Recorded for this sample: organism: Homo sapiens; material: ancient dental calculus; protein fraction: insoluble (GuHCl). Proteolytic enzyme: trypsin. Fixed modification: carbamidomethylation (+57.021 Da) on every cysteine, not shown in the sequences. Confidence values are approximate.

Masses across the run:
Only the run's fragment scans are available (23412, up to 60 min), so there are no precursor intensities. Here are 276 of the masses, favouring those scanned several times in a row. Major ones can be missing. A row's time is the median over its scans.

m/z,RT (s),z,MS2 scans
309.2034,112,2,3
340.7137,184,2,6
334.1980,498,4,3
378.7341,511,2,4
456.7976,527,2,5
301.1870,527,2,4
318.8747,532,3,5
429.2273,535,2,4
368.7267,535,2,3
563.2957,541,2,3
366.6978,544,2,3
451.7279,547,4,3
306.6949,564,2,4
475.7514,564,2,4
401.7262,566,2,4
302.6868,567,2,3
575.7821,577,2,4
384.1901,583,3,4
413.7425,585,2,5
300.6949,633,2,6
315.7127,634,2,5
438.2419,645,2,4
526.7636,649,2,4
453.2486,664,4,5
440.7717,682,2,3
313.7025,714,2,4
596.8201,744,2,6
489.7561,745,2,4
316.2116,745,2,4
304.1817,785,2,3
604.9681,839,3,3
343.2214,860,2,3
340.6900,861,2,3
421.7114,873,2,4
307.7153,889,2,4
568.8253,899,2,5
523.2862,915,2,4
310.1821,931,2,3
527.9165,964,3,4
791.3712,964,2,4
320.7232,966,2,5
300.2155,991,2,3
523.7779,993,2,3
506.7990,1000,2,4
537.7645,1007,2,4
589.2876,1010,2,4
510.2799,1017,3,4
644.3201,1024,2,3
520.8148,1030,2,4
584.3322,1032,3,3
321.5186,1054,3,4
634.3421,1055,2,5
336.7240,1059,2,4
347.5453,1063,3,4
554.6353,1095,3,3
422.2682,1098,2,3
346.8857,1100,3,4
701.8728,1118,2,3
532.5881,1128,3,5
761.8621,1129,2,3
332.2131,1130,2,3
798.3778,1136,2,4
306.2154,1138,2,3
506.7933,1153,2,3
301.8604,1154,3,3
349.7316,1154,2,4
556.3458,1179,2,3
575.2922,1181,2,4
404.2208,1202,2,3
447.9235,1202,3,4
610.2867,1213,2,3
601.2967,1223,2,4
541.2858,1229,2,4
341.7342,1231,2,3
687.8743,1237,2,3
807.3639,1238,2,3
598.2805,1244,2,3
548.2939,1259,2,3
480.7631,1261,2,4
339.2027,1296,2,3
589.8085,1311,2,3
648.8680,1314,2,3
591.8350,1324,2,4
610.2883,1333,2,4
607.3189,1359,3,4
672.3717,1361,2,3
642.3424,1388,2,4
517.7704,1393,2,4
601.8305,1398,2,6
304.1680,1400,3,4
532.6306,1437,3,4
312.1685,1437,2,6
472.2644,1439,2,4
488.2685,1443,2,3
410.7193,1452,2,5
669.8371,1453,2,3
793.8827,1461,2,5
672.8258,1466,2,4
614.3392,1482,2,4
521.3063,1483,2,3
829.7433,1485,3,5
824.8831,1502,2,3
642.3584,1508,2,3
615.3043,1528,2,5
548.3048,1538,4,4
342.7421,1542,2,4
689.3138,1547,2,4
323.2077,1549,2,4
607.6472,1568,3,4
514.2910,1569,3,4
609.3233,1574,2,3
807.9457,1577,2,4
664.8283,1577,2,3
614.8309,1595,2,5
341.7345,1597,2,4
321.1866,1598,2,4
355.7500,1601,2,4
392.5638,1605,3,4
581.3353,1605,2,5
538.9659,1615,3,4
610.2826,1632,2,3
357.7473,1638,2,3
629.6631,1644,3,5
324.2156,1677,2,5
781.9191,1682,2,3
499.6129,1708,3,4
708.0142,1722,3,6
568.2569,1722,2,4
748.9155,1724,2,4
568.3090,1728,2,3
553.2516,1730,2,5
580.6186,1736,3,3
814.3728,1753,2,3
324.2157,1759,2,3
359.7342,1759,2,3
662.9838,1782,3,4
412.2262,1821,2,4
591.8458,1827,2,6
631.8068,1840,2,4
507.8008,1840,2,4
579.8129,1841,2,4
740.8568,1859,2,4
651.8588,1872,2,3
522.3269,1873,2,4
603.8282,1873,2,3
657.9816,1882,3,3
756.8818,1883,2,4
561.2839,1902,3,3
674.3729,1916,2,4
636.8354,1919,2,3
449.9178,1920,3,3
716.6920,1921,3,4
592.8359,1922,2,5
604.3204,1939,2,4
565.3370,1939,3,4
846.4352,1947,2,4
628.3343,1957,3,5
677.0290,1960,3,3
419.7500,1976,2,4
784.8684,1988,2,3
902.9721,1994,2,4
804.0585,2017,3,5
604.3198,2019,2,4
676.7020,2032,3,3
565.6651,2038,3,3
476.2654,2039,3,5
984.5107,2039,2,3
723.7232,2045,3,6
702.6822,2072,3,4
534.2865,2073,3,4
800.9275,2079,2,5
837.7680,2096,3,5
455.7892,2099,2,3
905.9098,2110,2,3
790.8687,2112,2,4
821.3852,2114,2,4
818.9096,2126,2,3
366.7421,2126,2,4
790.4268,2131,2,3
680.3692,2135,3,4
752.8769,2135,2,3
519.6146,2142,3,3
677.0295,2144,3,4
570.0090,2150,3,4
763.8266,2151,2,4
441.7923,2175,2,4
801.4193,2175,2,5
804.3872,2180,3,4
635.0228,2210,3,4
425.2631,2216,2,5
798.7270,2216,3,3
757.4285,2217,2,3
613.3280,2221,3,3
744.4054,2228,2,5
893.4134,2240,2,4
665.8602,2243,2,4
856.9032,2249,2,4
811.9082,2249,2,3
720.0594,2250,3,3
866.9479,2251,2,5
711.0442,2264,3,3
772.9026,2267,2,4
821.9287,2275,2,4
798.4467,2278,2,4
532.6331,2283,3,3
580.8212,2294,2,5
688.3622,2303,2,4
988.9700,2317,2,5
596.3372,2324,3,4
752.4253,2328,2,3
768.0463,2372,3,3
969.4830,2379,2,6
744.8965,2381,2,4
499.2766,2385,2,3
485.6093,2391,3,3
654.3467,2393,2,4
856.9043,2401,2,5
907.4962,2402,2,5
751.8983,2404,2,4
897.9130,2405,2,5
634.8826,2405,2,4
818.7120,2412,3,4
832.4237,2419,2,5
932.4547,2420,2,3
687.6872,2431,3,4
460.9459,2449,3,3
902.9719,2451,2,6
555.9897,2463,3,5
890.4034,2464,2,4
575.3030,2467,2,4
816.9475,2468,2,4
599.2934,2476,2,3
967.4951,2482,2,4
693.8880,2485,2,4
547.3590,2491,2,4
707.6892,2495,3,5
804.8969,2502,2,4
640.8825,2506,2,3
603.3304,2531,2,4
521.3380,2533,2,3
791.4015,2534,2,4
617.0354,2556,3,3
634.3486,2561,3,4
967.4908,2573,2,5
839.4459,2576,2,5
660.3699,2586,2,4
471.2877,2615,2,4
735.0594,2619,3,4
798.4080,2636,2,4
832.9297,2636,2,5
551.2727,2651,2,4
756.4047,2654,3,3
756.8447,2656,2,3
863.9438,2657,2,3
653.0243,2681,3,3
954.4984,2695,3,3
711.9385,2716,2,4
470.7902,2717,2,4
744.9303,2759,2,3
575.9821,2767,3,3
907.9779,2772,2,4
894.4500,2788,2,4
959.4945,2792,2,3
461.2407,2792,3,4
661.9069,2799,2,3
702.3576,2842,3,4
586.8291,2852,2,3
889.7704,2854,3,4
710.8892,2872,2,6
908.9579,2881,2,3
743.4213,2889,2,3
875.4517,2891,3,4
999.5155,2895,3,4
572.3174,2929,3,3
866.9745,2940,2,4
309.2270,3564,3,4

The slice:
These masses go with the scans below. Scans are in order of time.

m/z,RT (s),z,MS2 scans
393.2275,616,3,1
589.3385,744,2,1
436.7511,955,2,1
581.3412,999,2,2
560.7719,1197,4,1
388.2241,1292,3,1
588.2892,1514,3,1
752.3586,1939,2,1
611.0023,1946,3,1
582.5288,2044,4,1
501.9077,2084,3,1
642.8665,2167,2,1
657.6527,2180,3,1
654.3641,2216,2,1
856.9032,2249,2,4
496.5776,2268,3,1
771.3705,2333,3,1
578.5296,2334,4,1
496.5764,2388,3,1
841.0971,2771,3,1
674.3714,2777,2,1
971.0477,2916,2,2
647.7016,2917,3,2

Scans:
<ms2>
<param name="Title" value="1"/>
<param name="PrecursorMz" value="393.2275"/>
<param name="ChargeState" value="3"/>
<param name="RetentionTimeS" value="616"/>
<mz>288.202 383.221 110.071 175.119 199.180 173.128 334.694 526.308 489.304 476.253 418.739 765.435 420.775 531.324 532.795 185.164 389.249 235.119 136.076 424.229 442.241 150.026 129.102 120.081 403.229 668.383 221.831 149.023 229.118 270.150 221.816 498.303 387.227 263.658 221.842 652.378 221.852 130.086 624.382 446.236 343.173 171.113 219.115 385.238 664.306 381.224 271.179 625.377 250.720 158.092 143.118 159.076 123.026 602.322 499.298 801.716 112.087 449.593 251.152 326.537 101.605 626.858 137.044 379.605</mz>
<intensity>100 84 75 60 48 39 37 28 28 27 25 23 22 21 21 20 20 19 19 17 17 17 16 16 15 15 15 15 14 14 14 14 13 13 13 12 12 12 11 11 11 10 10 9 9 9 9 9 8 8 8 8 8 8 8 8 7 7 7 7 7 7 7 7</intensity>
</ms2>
Shortlist:
- ILDAPHKDLR	99%
Peaks accounted for:
y1	175.12
y2	288.20
y3	403.23
y4	531.32
y5	668.38
y5(2+)	334.69
y6	765.44
y6(2+)	383.22
y7(2+)	418.74
y8(2+)	476.25
y9(2+)	532.80
y1-NH3	158.09
y2-NH3	271.18
a2	199.18
prec-H2O(3+)	387.23
int. LD	229.12
int. PH	235.12
imm. H	110.07
imm. R-NH3	112.09

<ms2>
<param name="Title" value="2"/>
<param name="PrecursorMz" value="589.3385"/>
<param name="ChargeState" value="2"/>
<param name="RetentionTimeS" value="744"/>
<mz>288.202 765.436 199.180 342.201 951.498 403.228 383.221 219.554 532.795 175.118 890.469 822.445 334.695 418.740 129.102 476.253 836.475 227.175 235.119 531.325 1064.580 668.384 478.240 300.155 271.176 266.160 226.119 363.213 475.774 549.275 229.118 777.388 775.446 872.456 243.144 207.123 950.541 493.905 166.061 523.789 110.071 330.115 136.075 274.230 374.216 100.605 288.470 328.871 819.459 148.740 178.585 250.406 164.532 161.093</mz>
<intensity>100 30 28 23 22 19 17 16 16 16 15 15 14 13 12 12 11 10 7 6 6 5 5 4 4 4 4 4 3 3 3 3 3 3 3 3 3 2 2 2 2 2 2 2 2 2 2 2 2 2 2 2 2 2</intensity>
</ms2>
Same neutral mass as scan 1, at another charge, but 2 min later. The peaks in common include scan 1's y4, y5, y5(2+), y6, y6(2+), y7(2+), y8(2+) and y9(2+).
Shortlist:
- ILDAPHKDLR	99%
Peaks accounted for:
y1	175.12
y2	288.20
y3	403.23
y4	531.33
y5	668.38
y5(2+)	334.70
y6	765.44
y6(2+)	383.22
y7	836.48
y7(2+)	418.74
y8	951.50
y8(2+)	476.25
y9	1064.58
y9(2+)	532.80
b2	227.18
b3	342.20
b7	775.45
b8	890.47
y2-NH3	271.18
y6-H2O(2+)	374.22
y9-H2O(2+)	523.79
b8-H2O	872.46
a2	199.18
int. PH-CO	207.12
int. LD	229.12
int. PH	235.12
int. HK	266.16
int. LDA	300.16
int. PHK	363.21
int. PHKD	478.24
imm. H	110.07

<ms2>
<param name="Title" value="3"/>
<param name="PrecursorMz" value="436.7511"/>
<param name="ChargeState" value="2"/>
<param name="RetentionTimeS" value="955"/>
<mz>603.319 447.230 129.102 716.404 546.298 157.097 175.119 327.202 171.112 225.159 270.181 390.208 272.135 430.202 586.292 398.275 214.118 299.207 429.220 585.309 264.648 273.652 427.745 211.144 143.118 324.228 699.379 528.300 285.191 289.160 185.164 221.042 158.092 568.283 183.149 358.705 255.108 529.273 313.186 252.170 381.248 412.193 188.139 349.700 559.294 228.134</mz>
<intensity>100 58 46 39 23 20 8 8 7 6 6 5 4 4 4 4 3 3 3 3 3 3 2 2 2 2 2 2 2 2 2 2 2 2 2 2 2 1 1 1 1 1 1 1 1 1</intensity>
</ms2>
Shortlist:
- GVLGVGTNR	99%
Peaks accounted for:
y1	175.12
y2	289.16
y3	390.21
y4	447.23
y5	546.30
y5(2+)	273.65
y6	603.32
y7	716.40
y7(2+)	358.71
b2	157.10
b3	270.18
b4	327.20
y1-NH3	158.09
y2-NH3	272.14
y4-H2O	429.22
y4-NH3	430.20
y5-NH3	529.27
y5-H2O(2+)	264.65
y6-H2O	585.31
y6-NH3	586.29
y7-NH3	699.38
y7-H2O(2+)	349.70
b3-H2O	252.17
a2	129.10
a4	299.21
prec-H2O(2+)	427.75
int. LG-CO	143.12
int. LG	171.11
int. GVG	214.12

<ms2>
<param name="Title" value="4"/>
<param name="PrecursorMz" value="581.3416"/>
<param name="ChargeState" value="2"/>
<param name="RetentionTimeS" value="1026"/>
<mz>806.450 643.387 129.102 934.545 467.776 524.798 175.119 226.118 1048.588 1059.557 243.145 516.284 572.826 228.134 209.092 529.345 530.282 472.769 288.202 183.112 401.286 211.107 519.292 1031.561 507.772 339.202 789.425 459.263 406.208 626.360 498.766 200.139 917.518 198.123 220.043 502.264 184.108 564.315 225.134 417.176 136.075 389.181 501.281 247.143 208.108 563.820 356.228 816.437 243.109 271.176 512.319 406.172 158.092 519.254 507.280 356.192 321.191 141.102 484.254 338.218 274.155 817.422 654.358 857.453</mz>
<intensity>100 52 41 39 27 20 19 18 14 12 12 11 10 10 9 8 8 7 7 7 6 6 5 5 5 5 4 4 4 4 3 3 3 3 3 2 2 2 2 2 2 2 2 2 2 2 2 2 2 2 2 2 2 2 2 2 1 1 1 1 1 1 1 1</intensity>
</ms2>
Shortlist:
- INKYNQLLR	99%
Peaks accounted for:
y1	175.12
y2	288.20
y3	401.29
y4	529.35
y5	643.39
y6	806.45
y7	934.55
y7(2+)	467.78
y8	1048.59
y8(2+)	524.80
b2	228.13
b3	356.23
b4	519.29
y1-NH3	158.09
y2-NH3	271.18
y4-NH3	512.32
y5-NH3	626.36
y6-NH3	789.43
y7-NH3	917.52
y7-NH3(2+)	459.26
y8-NH3	1031.56
y8-NH3(2+)	516.28
b2-NH3	211.11
b3-H2O	338.22
b3-NH3	339.20
b4-H2O	501.28
b4-NH3	502.26
b7-NH3	857.45
a2	200.14
prec-NH3(2+)	572.83
int. NQ	243.11
int. NK	243.15
int. NQL	356.19
int. YNQ	406.17
int. NKY	406.21
int. YNQL	519.25
imm. Y	136.08

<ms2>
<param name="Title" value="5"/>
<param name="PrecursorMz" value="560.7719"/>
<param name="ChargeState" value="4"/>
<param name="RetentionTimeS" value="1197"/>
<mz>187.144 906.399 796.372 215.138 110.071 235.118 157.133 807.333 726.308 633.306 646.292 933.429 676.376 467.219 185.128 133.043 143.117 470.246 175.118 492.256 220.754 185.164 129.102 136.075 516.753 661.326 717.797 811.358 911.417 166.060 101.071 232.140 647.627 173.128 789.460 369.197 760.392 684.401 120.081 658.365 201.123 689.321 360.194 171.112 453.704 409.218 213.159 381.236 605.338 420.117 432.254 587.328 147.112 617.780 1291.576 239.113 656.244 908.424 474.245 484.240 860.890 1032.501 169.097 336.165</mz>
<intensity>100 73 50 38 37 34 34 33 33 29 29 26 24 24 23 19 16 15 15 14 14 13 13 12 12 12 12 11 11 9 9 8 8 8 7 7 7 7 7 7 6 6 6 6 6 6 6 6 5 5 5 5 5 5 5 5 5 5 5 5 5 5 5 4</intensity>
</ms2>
Shortlist:
- IAPHTVGICGSDVHYYTHGR	99%
Peaks accounted for:
y1	175.12
y2	232.14
y3	369.20
y4	470.25
y5	633.31
y6	796.37
y7	933.43
y7(2+)	467.22
y8	1032.50
y8(2+)	516.75
y10(2+)	617.78
y11	1291.58
y11(2+)	646.29
y12(2+)	726.31
y14(2+)	811.36
y15(2+)	860.89
y16(2+)	911.42
b2	185.13
b7	676.38
b8	789.46
b19(3+)	689.32
y12-NH3(2+)	717.80
b7-H2O	658.37
a2	157.13
int. GI-CO	143.12
int. AP	169.10
int. GI	171.11
int. TV-CO	173.13
int. TV	201.12
int. PH	235.12
int. HT	239.11
int. PHT	336.17
int. CGSD	420.12
int. PHTVG	492.26
int. PHTVGI	605.34
imm. H	110.07
imm. C(cam)	133.04
imm. Y	136.08

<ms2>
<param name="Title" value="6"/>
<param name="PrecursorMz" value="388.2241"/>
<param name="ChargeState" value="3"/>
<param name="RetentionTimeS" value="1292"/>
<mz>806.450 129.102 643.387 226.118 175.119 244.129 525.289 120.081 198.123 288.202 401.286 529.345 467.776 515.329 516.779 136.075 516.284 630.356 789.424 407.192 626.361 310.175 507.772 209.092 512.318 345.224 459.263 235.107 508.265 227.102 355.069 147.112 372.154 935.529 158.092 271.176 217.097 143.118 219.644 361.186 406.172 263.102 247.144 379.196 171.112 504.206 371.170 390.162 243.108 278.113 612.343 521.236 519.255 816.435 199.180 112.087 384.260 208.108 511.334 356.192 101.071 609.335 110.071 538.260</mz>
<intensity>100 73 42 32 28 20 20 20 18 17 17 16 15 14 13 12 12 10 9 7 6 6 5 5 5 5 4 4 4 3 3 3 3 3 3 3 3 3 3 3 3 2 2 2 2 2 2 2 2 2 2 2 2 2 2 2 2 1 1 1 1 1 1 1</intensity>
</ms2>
Compared with scan 4, the neutral mass is about 0.98 Da heavier. Recurring here: that scan's y1, y2, y3, y4, y5, y6 and y7(2+). Shifted by that mass, divided by the ion's charge: that scan's y8(2+) to 525.29.
Shortlist:
- IN(deam)KYNQLLR	98%
Peaks accounted for:
y1	175.12
y2	288.20
y3	401.29
y4	529.35
y5	643.39
y6	806.45
y7(2+)	467.78
y8(2+)	525.29
y1-NH3	158.09
y2-NH3	271.18
y3-NH3	384.26
y4-H2O	511.33
y4-NH3	512.32
y5-NH3	626.36
y6-NH3	789.42
y7-NH3(2+)	459.26
y8-NH3(2+)	516.78
int. NQ	243.11
int. N(deam)K	244.13
int. YN	278.11
int. NQL	356.19
int. YNQ	406.17
int. N(deam)KY	407.19
int. YNQL	519.26
int. N(deam)KYN	521.24
imm. Q	101.07
imm. R-NH3	112.09
imm. Y	136.08

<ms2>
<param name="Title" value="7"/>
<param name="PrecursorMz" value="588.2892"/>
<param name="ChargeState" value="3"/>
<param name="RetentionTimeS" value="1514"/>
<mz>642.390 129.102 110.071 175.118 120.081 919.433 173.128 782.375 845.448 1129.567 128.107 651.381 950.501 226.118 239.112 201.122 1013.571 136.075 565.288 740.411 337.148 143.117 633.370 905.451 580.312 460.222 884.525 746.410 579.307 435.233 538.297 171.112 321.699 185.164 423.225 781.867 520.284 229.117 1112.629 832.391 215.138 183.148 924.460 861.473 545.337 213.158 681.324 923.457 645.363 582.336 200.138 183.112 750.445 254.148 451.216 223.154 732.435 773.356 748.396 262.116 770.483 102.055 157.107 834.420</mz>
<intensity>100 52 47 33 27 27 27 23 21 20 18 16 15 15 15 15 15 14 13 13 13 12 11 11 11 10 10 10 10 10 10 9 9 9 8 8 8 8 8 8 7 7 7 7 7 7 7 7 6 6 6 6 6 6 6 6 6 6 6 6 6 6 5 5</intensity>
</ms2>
Shortlist:
- VTGDFNPIHTSYNAAR	90%
Peaks accounted for:
y1	175.12
y6	681.32
y7	782.38
y8	919.43
y8(2+)	460.22
y10	1129.57
y10(2+)	565.29
y14(2+)	781.87
y15(2+)	832.39
b2	201.12
y1-H2O	157.11
y8-H2O(2+)	451.22
y14-NH3(2+)	773.36
b2-H2O	183.11
a2	173.13
imm. H	110.07
imm. F	120.08
imm. Y	136.08

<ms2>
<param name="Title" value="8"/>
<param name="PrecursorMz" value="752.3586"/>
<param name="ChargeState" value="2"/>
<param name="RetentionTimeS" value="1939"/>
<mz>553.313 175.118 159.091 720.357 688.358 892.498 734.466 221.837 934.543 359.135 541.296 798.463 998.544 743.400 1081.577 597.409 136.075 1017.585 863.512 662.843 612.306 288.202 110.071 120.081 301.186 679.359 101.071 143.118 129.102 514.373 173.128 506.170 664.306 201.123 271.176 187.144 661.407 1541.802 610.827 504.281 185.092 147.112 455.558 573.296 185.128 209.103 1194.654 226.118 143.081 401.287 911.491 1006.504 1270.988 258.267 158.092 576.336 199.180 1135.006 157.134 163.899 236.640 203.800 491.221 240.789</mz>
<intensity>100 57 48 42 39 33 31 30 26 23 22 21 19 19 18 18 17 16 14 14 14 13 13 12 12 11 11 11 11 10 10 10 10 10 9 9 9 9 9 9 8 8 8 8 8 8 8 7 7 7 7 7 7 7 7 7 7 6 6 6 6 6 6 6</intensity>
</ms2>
Shortlist:
- DGWM(ox)AEHM(ox)LILR	99%
Peaks accounted for:
y1	175.12
y2	288.20
y3	401.29
y4	514.37
y5	661.41
y6	798.46
y8	998.54
y9(2+)	573.30
b3	359.14
b4	506.17
y1-NH3	158.09
y2-NH3	271.18
y5-CH4SO	597.41
y6-CH4SO	734.47
y7-CH4SO	863.51
y8-CH4SO	934.54
y9-CH4SO	1081.58
y9-CH4SO(2+)	541.30
prec-CH4SO(2+)	720.36
imm. H	110.07
imm. W	159.09

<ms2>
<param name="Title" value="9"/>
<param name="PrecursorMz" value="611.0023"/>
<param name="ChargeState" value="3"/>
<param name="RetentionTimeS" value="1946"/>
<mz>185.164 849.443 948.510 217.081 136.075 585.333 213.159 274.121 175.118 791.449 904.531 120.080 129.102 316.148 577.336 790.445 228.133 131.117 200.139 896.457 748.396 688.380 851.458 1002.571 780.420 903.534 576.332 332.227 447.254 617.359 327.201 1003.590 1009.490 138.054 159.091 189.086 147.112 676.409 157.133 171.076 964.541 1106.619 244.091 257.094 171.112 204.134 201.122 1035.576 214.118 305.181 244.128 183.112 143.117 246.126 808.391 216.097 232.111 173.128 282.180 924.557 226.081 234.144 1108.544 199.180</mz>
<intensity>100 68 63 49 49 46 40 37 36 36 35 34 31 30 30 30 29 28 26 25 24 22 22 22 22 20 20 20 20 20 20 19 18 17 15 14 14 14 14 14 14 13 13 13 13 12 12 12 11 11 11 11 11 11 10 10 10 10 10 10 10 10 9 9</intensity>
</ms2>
Shortlist:
- IVNEPTAAALAYGLDKGK	99%
Peaks accounted for:
y1	147.11
y2	204.13
y3	332.23
y4	447.25
y6	617.36
y7	780.42
y8	851.46
y9	964.54
y10	1035.58
y11	1106.62
y14(2+)	688.38
b2	213.16
b3	327.20
y1-H2O	129.10
b9-H2O	849.44
a2	185.16
int. AAA	214.12
int. TAA	244.13
imm. Y	136.08

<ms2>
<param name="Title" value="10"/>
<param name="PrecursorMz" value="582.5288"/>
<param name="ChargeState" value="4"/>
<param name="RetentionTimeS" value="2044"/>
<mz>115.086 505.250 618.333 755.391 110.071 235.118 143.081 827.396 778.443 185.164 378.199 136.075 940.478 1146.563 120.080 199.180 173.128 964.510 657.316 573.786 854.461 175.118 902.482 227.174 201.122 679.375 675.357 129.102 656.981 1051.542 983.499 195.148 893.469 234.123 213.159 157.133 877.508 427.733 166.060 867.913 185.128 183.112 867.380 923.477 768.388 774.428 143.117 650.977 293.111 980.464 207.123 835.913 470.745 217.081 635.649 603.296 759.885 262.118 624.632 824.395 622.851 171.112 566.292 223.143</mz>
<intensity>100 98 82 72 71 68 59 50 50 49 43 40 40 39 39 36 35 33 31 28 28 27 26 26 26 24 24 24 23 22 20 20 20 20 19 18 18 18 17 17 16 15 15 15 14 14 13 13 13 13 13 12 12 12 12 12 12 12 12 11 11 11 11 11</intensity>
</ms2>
Shortlist:
- AATDPHSGPM(ox)SIYEVHIGSWR	99%
Peaks accounted for:
y1	175.12
y4	505.25
y5	618.33
y6	755.39
y6(2+)	378.20
y7	854.46
y7(2+)	427.73
y8	983.50
y9	1146.56
y9(2+)	573.79
y14(2+)	824.40
y15(2+)	867.91
y16(3+)	624.63
y17(3+)	656.98
b2	143.08
y15-CH4SO(2+)	835.91
a2	115.09
int. IG-CO	143.12
int. IG	171.11
int. SI-CO	173.13
int. SI-H2O	183.11
int. SI	201.12
int. PH-CO	207.12
int. TD	217.08
int. PH	235.12
int. YE	293.11
imm. H	110.07
imm. Y	136.08
y17(3+)+i	657.32

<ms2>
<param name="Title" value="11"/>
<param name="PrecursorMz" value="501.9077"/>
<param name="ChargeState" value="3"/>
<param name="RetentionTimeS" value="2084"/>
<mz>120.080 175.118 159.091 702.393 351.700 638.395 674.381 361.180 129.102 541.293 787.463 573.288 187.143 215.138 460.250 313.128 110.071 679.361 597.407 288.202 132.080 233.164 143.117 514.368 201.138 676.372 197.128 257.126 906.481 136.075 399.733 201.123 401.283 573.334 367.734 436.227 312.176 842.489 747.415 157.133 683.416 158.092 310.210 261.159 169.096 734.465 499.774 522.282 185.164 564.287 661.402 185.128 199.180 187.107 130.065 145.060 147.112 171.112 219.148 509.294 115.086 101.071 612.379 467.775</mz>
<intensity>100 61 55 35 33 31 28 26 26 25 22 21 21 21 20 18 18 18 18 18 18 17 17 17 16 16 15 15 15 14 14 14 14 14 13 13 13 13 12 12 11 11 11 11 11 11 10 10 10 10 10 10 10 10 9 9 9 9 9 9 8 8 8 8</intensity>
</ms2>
Same neutral mass as scan 8, in a different charge state, but 2 min later. Recurring here: that scan's y1, y2, y3, y4, y5 and y9(2+).
Shortlist:
- DGWM(ox)AEHM(ox)LILR	99%
Peaks accounted for:
y1	175.12
y2	288.20
y3	401.28
y4	514.37
y5	661.40
y6(2+)	399.73
y8(2+)	499.77
y9(2+)	573.29
y1-NH3	158.09
y5-CH4SO	597.41
y6-CH4SO	734.47
y6-CH4SO(2+)	367.73
y8-CH4SO(2+)	467.78
y9-CH4SO(2+)	541.29
y9-H2O(2+)	564.29
a2	145.06
imm. H	110.07
imm. W	159.09

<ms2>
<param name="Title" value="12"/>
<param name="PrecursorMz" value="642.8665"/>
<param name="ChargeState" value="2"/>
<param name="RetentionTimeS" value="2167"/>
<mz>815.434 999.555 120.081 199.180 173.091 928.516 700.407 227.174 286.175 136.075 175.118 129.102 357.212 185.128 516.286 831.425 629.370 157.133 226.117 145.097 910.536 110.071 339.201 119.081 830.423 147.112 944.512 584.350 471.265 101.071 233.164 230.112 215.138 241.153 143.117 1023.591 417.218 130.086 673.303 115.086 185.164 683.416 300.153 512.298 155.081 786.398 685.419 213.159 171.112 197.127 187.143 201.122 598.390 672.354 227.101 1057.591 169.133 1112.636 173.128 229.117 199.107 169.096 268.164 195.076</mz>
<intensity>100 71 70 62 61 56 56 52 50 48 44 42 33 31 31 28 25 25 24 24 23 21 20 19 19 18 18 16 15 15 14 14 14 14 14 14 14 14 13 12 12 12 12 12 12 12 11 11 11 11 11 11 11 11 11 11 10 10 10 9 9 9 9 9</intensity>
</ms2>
Shortlist:
- TAIAIDAIVNQR	99%
Peaks accounted for:
y1	175.12
y3	417.22
y4	516.29
y5	629.37
y6	700.41
y7	815.43
y8	928.52
y9	999.56
y10	1112.64
b2	173.09
b3	286.18
b4	357.21
b2-H2O	155.08
b3-H2O	268.16
b4-H2O	339.20
a2	145.10
int. AI-CO	157.13
int. AI	185.13
int. IV-CO	185.16
int. ID-CO	201.12
int. IV	213.16
int. ID	229.12
int. AID	300.15
imm. Q	101.07

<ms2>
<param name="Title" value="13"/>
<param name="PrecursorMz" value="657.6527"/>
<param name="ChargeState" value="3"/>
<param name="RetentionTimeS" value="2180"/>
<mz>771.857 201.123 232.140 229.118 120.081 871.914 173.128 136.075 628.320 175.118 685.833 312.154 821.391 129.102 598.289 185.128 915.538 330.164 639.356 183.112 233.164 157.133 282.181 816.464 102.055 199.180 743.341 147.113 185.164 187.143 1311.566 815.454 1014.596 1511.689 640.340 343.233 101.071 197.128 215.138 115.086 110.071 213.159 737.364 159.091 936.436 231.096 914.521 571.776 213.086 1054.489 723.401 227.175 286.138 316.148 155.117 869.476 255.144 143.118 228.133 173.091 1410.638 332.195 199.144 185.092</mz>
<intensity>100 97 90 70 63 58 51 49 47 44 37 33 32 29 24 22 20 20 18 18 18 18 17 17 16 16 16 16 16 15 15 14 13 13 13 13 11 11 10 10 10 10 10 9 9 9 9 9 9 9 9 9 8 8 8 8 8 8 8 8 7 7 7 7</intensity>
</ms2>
Shortlist:
- VETVGDDIAWMRPGPDGR	99%
Peaks accounted for:
y1	175.12
y2	232.14
y6	598.29
y10(2+)	571.78
y11(2+)	628.32
y12(2+)	685.83
y13(2+)	743.34
y14(2+)	771.86
y15(2+)	821.39
y16(2+)	871.91
y17(2+)	936.44
b2	229.12
b3	330.16
y7-NH3	737.36
y9-NH3	1054.49
b3-H2O	312.15
a2	201.12
int. IA-CO	157.13
int. PD-CO	185.09
int. IA	185.13
int. PD	213.09
int. ET	231.10
imm. E	102.06
imm. W	159.09

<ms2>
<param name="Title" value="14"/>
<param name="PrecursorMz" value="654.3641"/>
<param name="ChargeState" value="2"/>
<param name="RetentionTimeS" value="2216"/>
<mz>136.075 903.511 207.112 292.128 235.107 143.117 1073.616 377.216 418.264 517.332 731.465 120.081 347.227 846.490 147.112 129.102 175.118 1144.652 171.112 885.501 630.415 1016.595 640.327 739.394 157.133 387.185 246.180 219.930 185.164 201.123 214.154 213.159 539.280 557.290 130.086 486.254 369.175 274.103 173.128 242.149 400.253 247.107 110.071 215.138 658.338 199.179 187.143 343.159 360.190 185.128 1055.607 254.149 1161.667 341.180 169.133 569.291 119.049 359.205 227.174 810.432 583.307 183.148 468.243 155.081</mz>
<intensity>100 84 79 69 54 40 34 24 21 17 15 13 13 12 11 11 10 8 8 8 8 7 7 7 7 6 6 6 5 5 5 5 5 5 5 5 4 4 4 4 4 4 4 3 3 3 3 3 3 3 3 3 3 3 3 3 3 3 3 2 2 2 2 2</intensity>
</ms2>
Shortlist:
- YAGIGDTIVATVK	99%
Peaks accounted for:
y1	147.11
y2	246.18
y3	347.23
y4	418.26
y5	517.33
y6	630.42
y7	731.47
y8	846.49
y9	903.51
y10	1016.60
y11	1073.62
y12	1144.65
b2	235.11
b3	292.13
y1-H2O	129.10
y1-NH3	130.09
y4-H2O	400.25
y9-H2O	885.50
y11-H2O	1055.61
a2	207.11
int. GI-CO	143.12
int. GI	171.11
int. TV-CO	173.13
int. IV-CO	185.16
int. TI-CO	187.14
int. TV	201.12
int. IV	213.16
int. TI	215.14
int. AGI	242.15
int. GDT	274.10
int. GIGD	343.16
int. IGDT	387.19
imm. Y	136.08

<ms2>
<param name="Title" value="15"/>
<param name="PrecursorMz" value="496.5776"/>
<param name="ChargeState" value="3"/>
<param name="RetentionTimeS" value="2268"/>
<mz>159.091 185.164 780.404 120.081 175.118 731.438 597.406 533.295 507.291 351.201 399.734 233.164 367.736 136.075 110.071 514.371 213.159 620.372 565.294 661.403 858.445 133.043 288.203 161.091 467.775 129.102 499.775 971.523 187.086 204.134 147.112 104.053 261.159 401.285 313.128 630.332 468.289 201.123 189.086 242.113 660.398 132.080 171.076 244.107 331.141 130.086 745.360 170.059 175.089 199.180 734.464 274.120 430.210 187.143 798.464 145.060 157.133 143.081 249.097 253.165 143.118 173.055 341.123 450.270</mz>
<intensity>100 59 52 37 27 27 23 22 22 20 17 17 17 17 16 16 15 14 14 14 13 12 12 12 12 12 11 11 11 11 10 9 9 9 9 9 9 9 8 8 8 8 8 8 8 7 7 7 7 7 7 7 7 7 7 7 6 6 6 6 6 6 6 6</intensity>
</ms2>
Compared with scan 11, this peptide measures about 15.99 Da lighter. Shared peaks include that scan's y1, y2, y3, y4, y5, y6(2+) and y8(2+). Shifted by that mass, divided by the ion's charge: scan 11's y9(2+) to 565.29.
Shortlist:
- DGWMAEHM(ox)LILR	99%
Peaks accounted for:
y1	175.12
y2	288.20
y3	401.29
y4	514.37
y5	661.40
y6	798.46
y6(2+)	399.73
y8(2+)	499.78
y9(2+)	565.29
b2	173.06
y5-CH4SO	597.41
y6-CH4SO	734.46
y6-CH4SO(2+)	367.74
y8-CH4SO(2+)	467.78
y9-CH4SO(2+)	533.30
b3-H2O	341.12
a2	145.06
a3	331.14
imm. M	104.05
imm. H	110.07
imm. W	159.09

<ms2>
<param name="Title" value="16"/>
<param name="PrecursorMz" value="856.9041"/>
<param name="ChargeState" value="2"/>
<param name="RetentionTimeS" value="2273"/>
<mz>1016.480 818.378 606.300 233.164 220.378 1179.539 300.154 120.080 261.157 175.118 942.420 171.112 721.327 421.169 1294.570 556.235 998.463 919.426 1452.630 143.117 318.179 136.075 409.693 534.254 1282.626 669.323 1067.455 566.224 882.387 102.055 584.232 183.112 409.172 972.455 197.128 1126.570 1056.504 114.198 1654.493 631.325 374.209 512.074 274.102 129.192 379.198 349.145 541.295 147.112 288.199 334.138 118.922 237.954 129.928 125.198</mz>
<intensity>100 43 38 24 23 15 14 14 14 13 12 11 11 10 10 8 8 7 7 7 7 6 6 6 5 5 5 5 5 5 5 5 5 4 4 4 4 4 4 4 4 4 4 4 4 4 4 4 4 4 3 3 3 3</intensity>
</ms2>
Shortlist:
- IFGTDYPTPDGTCIR	99%
Peaks accounted for:
y1	175.12
y2	288.20
y5	606.30
y6	721.33
y7	818.38
y7(2+)	409.69
y8	919.43
y9	1016.48
y10	1179.54
y11	1294.57
y13	1452.63
b2	261.16
b3	318.18
b5	534.25
y9-H2O	998.46
a2	233.16
int. GTD	274.10
int. FGTD	421.17
imm. F	120.08
imm. Y	136.08

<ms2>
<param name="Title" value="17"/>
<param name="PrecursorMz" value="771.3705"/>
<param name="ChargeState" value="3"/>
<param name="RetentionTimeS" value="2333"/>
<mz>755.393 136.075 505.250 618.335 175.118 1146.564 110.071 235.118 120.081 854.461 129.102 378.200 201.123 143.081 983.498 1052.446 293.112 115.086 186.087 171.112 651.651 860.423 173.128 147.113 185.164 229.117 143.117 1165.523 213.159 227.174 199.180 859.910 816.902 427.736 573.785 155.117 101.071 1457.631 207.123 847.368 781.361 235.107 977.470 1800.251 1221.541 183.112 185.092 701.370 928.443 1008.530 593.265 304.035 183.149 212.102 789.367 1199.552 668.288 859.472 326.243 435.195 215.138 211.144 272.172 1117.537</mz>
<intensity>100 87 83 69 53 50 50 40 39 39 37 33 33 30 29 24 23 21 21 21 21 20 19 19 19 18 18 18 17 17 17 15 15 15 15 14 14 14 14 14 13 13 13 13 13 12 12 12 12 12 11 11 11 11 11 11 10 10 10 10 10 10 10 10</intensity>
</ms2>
Shortlist:
- AATDPHSGPMSIYEVHIGSWR picked at isotope +1	99%
Peaks accounted for:
y1	175.12
y4	505.25
y5	618.34
y6	755.39
y6(2+)	378.20
y7	854.46
y7(2+)	427.74
y8	983.50
y9	1146.56
y9(2+)	573.79
y15(2+)	859.91
y16(2+)	928.44
b2	143.08
b6	593.27
b11	1052.45
b12	1165.52
b14	1457.63
a2	115.09
int. IG-CO	143.12
int. IG	171.11
int. SI-CO	173.13
int. SI-H2O	183.11
int. SI	201.12
int. PH-CO	207.12
int. EV	229.12
int. PH	235.12
int. YE	293.11
imm. H	110.07
imm. Y	136.08

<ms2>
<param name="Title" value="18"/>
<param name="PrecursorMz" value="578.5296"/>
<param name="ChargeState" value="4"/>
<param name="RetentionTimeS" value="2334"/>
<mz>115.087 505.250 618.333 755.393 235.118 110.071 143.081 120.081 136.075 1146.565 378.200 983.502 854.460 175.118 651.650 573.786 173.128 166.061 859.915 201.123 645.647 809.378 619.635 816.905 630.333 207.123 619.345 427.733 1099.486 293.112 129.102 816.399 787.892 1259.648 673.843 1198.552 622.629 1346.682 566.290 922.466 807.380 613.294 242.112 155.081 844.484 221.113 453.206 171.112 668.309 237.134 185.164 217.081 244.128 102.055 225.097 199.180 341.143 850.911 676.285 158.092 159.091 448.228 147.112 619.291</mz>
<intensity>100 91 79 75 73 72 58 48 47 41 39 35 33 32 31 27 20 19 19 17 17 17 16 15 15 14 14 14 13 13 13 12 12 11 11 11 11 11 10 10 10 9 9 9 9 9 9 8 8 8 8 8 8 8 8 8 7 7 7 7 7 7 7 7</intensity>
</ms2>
Against scan 10, this peptide measures about 16.00 Da lighter. The peaks in common include scan 10's y5, y6, y6(2+), y7, y7(2+), y8, y9 and y9(2+). Shifted by that mass, divided by the ion's charge: scan 10's y14(2+) to 816.40, y15(2+) to 859.92, y17(3+) to 651.65.
Shortlist:
- AATDPHSGPMSIYEVHIGSWR	99%
Peaks accounted for:
y1	175.12
y3	448.23
y4	505.25
y5	618.33
y6	755.39
y6(2+)	378.20
y7	854.46
y7(2+)	427.73
y8	983.50
y9	1146.57
y9(2+)	573.79
y10	1259.65
y10(2+)	630.33
y11	1346.68
y11(2+)	673.84
y13(2+)	787.89
y14(2+)	816.40
y15(2+)	859.92
y17(3+)	651.65
b2	143.08
b3	244.13
y1-NH3	158.09
y15-H2O(2+)	850.91
b4-H2O	341.14
a2	115.09
int. GP	155.08
int. IG	171.11
int. SI-CO	173.13
int. SI	201.12
int. PH-CO	207.12
int. TD	217.08
int. HS	225.10
int. PH	235.12
int. VH	237.13
int. SGP	242.11
int. YE	293.11
imm. E	102.06
imm. H	110.07
imm. Y	136.08
imm. W	159.09
y14(2+)+i	816.91

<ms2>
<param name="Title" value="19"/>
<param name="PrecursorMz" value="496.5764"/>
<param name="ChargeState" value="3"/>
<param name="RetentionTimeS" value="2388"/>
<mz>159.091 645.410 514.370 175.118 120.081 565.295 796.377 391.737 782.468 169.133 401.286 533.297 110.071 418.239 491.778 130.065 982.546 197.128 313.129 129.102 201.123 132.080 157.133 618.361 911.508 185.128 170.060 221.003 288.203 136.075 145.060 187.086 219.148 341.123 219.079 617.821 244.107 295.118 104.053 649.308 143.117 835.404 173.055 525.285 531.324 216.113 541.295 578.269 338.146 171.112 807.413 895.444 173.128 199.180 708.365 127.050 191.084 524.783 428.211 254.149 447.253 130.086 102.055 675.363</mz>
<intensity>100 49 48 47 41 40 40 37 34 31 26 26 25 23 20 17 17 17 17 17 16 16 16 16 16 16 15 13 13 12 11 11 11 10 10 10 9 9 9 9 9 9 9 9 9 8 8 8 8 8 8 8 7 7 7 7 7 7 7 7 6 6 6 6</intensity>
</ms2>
Same precursor as scan 15, but 2 min later. A modification may sit on another residue here, which would move the fragments between the two sites. Shared peaks include that scan's b2, y1, y2, y3, y4 and y9(2+).
Shortlist:
- DGWM(ox)AEHMLILR	99%
Peaks accounted for:
y1	175.12
y2	288.20
y3	401.29
y4	514.37
y5	645.41
y6	782.47
y6(2+)	391.74
y7	911.51
y8	982.55
y8(2+)	491.78
y9(2+)	565.30
b2	173.06
y7-H2O(2+)	447.25
y9-CH4SO(2+)	533.30
b3-H2O	341.12
a2	145.06
int. M(ox)A-CO	191.08
int. GW-CO	216.11
int. M(ox)A	219.08
int. GW	244.11
int. AEH	338.15
imm. E	102.06
imm. M	104.05
imm. H	110.07
imm. W	159.09

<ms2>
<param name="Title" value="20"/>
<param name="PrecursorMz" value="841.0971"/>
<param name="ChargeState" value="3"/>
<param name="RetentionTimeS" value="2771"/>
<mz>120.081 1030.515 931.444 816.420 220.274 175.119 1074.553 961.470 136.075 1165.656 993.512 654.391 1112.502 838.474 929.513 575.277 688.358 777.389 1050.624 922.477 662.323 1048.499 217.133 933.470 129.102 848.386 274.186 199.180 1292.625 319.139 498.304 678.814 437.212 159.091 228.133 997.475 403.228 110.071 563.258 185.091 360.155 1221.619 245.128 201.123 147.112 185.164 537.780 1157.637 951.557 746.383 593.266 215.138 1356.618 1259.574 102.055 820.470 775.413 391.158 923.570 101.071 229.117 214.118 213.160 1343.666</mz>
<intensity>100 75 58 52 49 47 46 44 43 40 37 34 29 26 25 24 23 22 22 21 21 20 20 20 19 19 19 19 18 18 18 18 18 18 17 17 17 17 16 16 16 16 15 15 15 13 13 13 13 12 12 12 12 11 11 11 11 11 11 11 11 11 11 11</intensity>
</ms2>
Shortlist:
- EAVHPEANIIFGNVVDGALGDEVR	99%
Peaks accounted for:
y1	175.12
y2	274.19
y3	403.23
y5	575.28
y6	688.36
y8	816.42
y9	931.44
y10	1030.52
b4	437.21
b8	848.39
b9	961.47
b10	1074.55
b10(2+)	537.78
b11	1221.62
b14(2+)	746.38
b20-H2O(2+)	993.51
a1	102.06
a9	933.47
int. EV-CO	201.12
int. NV	214.12
int. NI	228.13
int. EV	229.12
int. FGN	319.14
imm. H	110.07
imm. F	120.08

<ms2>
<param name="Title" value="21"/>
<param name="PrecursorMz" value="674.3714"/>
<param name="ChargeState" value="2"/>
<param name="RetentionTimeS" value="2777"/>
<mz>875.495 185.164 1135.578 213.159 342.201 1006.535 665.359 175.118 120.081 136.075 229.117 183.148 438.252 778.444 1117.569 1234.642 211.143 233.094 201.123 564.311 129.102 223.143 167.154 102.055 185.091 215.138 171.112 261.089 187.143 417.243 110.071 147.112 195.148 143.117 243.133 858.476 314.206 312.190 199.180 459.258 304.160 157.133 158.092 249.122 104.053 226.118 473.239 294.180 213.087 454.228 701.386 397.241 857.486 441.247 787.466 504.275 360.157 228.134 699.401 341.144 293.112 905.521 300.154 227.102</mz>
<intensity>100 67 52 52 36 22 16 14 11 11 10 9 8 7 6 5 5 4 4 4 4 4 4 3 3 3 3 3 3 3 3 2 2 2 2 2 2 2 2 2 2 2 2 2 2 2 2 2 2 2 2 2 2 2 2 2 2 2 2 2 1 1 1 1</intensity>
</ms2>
Shortlist:
- IVEMPITFLER	99%
Peaks accounted for:
y1	175.12
y2	304.16
y3	417.24
y4	564.31
y5	665.36
y6	778.44
y7	875.50
y7(2+)	438.25
y8	1006.54
y9	1135.58
y10	1234.64
b2	213.16
b3	342.20
b4	473.24
y1-NH3	158.09
y7-H2O	857.49
y7-NH3	858.48
y9-H2O	1117.57
b2-H2O	195.15
a2	185.16
a3	314.21
int. PI-CO	183.15
int. IT-CO	187.14
int. VE-CO	201.12
int. PI	211.14
int. IT	215.14
int. VE	229.12
int. EM-CO	233.09
int. LE	243.13
int. TF	249.12
int. EM	261.09
int. PIT-H2O	294.18
int. PIT	312.19
int. VEM	360.16
int. PITF	459.26
int. PITFLE	701.39
imm. E	102.06
imm. M	104.05
imm. F	120.08

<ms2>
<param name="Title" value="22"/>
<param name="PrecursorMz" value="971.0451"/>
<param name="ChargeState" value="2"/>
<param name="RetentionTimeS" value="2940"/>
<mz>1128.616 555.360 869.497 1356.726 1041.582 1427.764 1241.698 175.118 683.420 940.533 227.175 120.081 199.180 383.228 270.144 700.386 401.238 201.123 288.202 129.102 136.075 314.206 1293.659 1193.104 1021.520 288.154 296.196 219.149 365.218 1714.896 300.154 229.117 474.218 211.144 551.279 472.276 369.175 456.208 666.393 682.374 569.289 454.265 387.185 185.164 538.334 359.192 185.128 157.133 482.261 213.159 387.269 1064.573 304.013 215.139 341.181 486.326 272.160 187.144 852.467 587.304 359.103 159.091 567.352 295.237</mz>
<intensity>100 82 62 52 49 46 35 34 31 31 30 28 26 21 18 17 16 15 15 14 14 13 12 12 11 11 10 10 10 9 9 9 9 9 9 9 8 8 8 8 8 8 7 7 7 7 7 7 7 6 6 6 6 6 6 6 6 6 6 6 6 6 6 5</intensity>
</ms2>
Shortlist:
- LLSSLADLSTAWQPAVLR	99%
Peaks accounted for:
y1	175.12
y2	288.20
y3	387.27
y5	555.36
y6	683.42
y7	869.50
y8	940.53
y9	1041.58
y10	1128.62
y11	1241.70
y12	1356.73
y13	1427.76
y16	1714.90
b2	227.18
b3	314.21
b4	401.24
b7	700.39
y5-NH3	538.33
y6-NH3	666.39
y7-NH3	852.47
b3-H2O	296.20
b4-H2O	383.23
b6-H2O	567.35
b7-H2O	682.37
a2	199.18
int. LA-CO	157.13
int. LA	185.13
int. VL-CO	185.16
int. LS	201.12
int. VL	213.16
int. DL	229.12
int. LSS-H2O	270.14
int. SLA	272.16
int. LSS	288.15
int. LAD	300.15
int. SSLA	359.19
int. SLAD	387.19
imm. W	159.09

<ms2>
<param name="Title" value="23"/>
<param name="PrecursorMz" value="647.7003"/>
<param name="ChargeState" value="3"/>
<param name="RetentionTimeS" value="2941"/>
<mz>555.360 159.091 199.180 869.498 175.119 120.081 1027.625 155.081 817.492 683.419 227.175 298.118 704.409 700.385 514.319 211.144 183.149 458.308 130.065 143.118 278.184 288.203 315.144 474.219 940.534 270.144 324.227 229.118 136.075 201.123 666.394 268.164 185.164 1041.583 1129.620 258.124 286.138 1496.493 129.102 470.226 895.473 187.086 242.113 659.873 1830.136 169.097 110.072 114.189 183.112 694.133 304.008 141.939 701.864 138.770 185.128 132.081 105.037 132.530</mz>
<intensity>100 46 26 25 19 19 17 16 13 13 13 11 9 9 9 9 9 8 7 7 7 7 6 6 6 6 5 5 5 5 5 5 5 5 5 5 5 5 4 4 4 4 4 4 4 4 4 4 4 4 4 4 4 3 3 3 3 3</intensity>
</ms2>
The same neutral mass as scan 22, in a different charge state and at about the same time. Recurring here: that scan's b7, y1, y2, y5, y6, y7, y8 and y9.
Shortlist:
- LLSSLADLSTAWQPAVLR	99%
Peaks accounted for:
y1	175.12
y2	288.20
y4	458.31
y5	555.36
y5(2+)	278.18
y6	683.42
y7	869.50
y8	940.53
y9	1041.58
b2	227.18
b5	514.32
b7	700.39
y6-NH3	666.39
a2	199.18
int. PA	169.10
int. LS-H2O	183.11
int. LA	185.13
int. LS	201.12
int. DL	229.12
int. AW	258.12
int. PAV	268.16
int. WQ	315.14
imm. W	159.09

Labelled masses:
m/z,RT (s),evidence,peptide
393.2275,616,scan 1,ILDAPHKDLR
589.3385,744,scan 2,ILDAPHKDLR
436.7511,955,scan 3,GVLGVGTNR
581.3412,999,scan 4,INKYNQLLR
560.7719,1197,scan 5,IAPHTVGICGSDVHYYTHGR
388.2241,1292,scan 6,IN(deam)KYNQLLR
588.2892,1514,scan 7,VTGDFNPIHTSYNAAR
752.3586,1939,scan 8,DGWM(ox)AEHM(ox)LILR
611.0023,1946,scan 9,IVNEPTAAALAYGLDKGK
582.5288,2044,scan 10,AATDPHSGPM(ox)SIYEVHIGSWR
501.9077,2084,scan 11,DGWM(ox)AEHM(ox)LILR
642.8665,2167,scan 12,TAIAIDAIVNQR
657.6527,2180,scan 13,VETVGDDIAWMRPGPDGR
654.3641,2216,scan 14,YAGIGDTIVATVK
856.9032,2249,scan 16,IFGTDYPTPDGTCIR
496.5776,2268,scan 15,DGWMAEHM(ox)LILR
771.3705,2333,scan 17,AATDPHSGPMSIYEVHIGSWR picked at isotope +1
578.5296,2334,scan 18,AATDPHSGPMSIYEVHIGSWR
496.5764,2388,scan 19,DGWM(ox)AEHMLILR
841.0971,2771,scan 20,EAVHPEANIIFGNVVDGALGDEVR
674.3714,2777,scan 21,IVEMPITFLER
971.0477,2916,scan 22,LLSSLADLSTAWQPAVLR
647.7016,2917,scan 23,LLSSLADLSTAWQPAVLR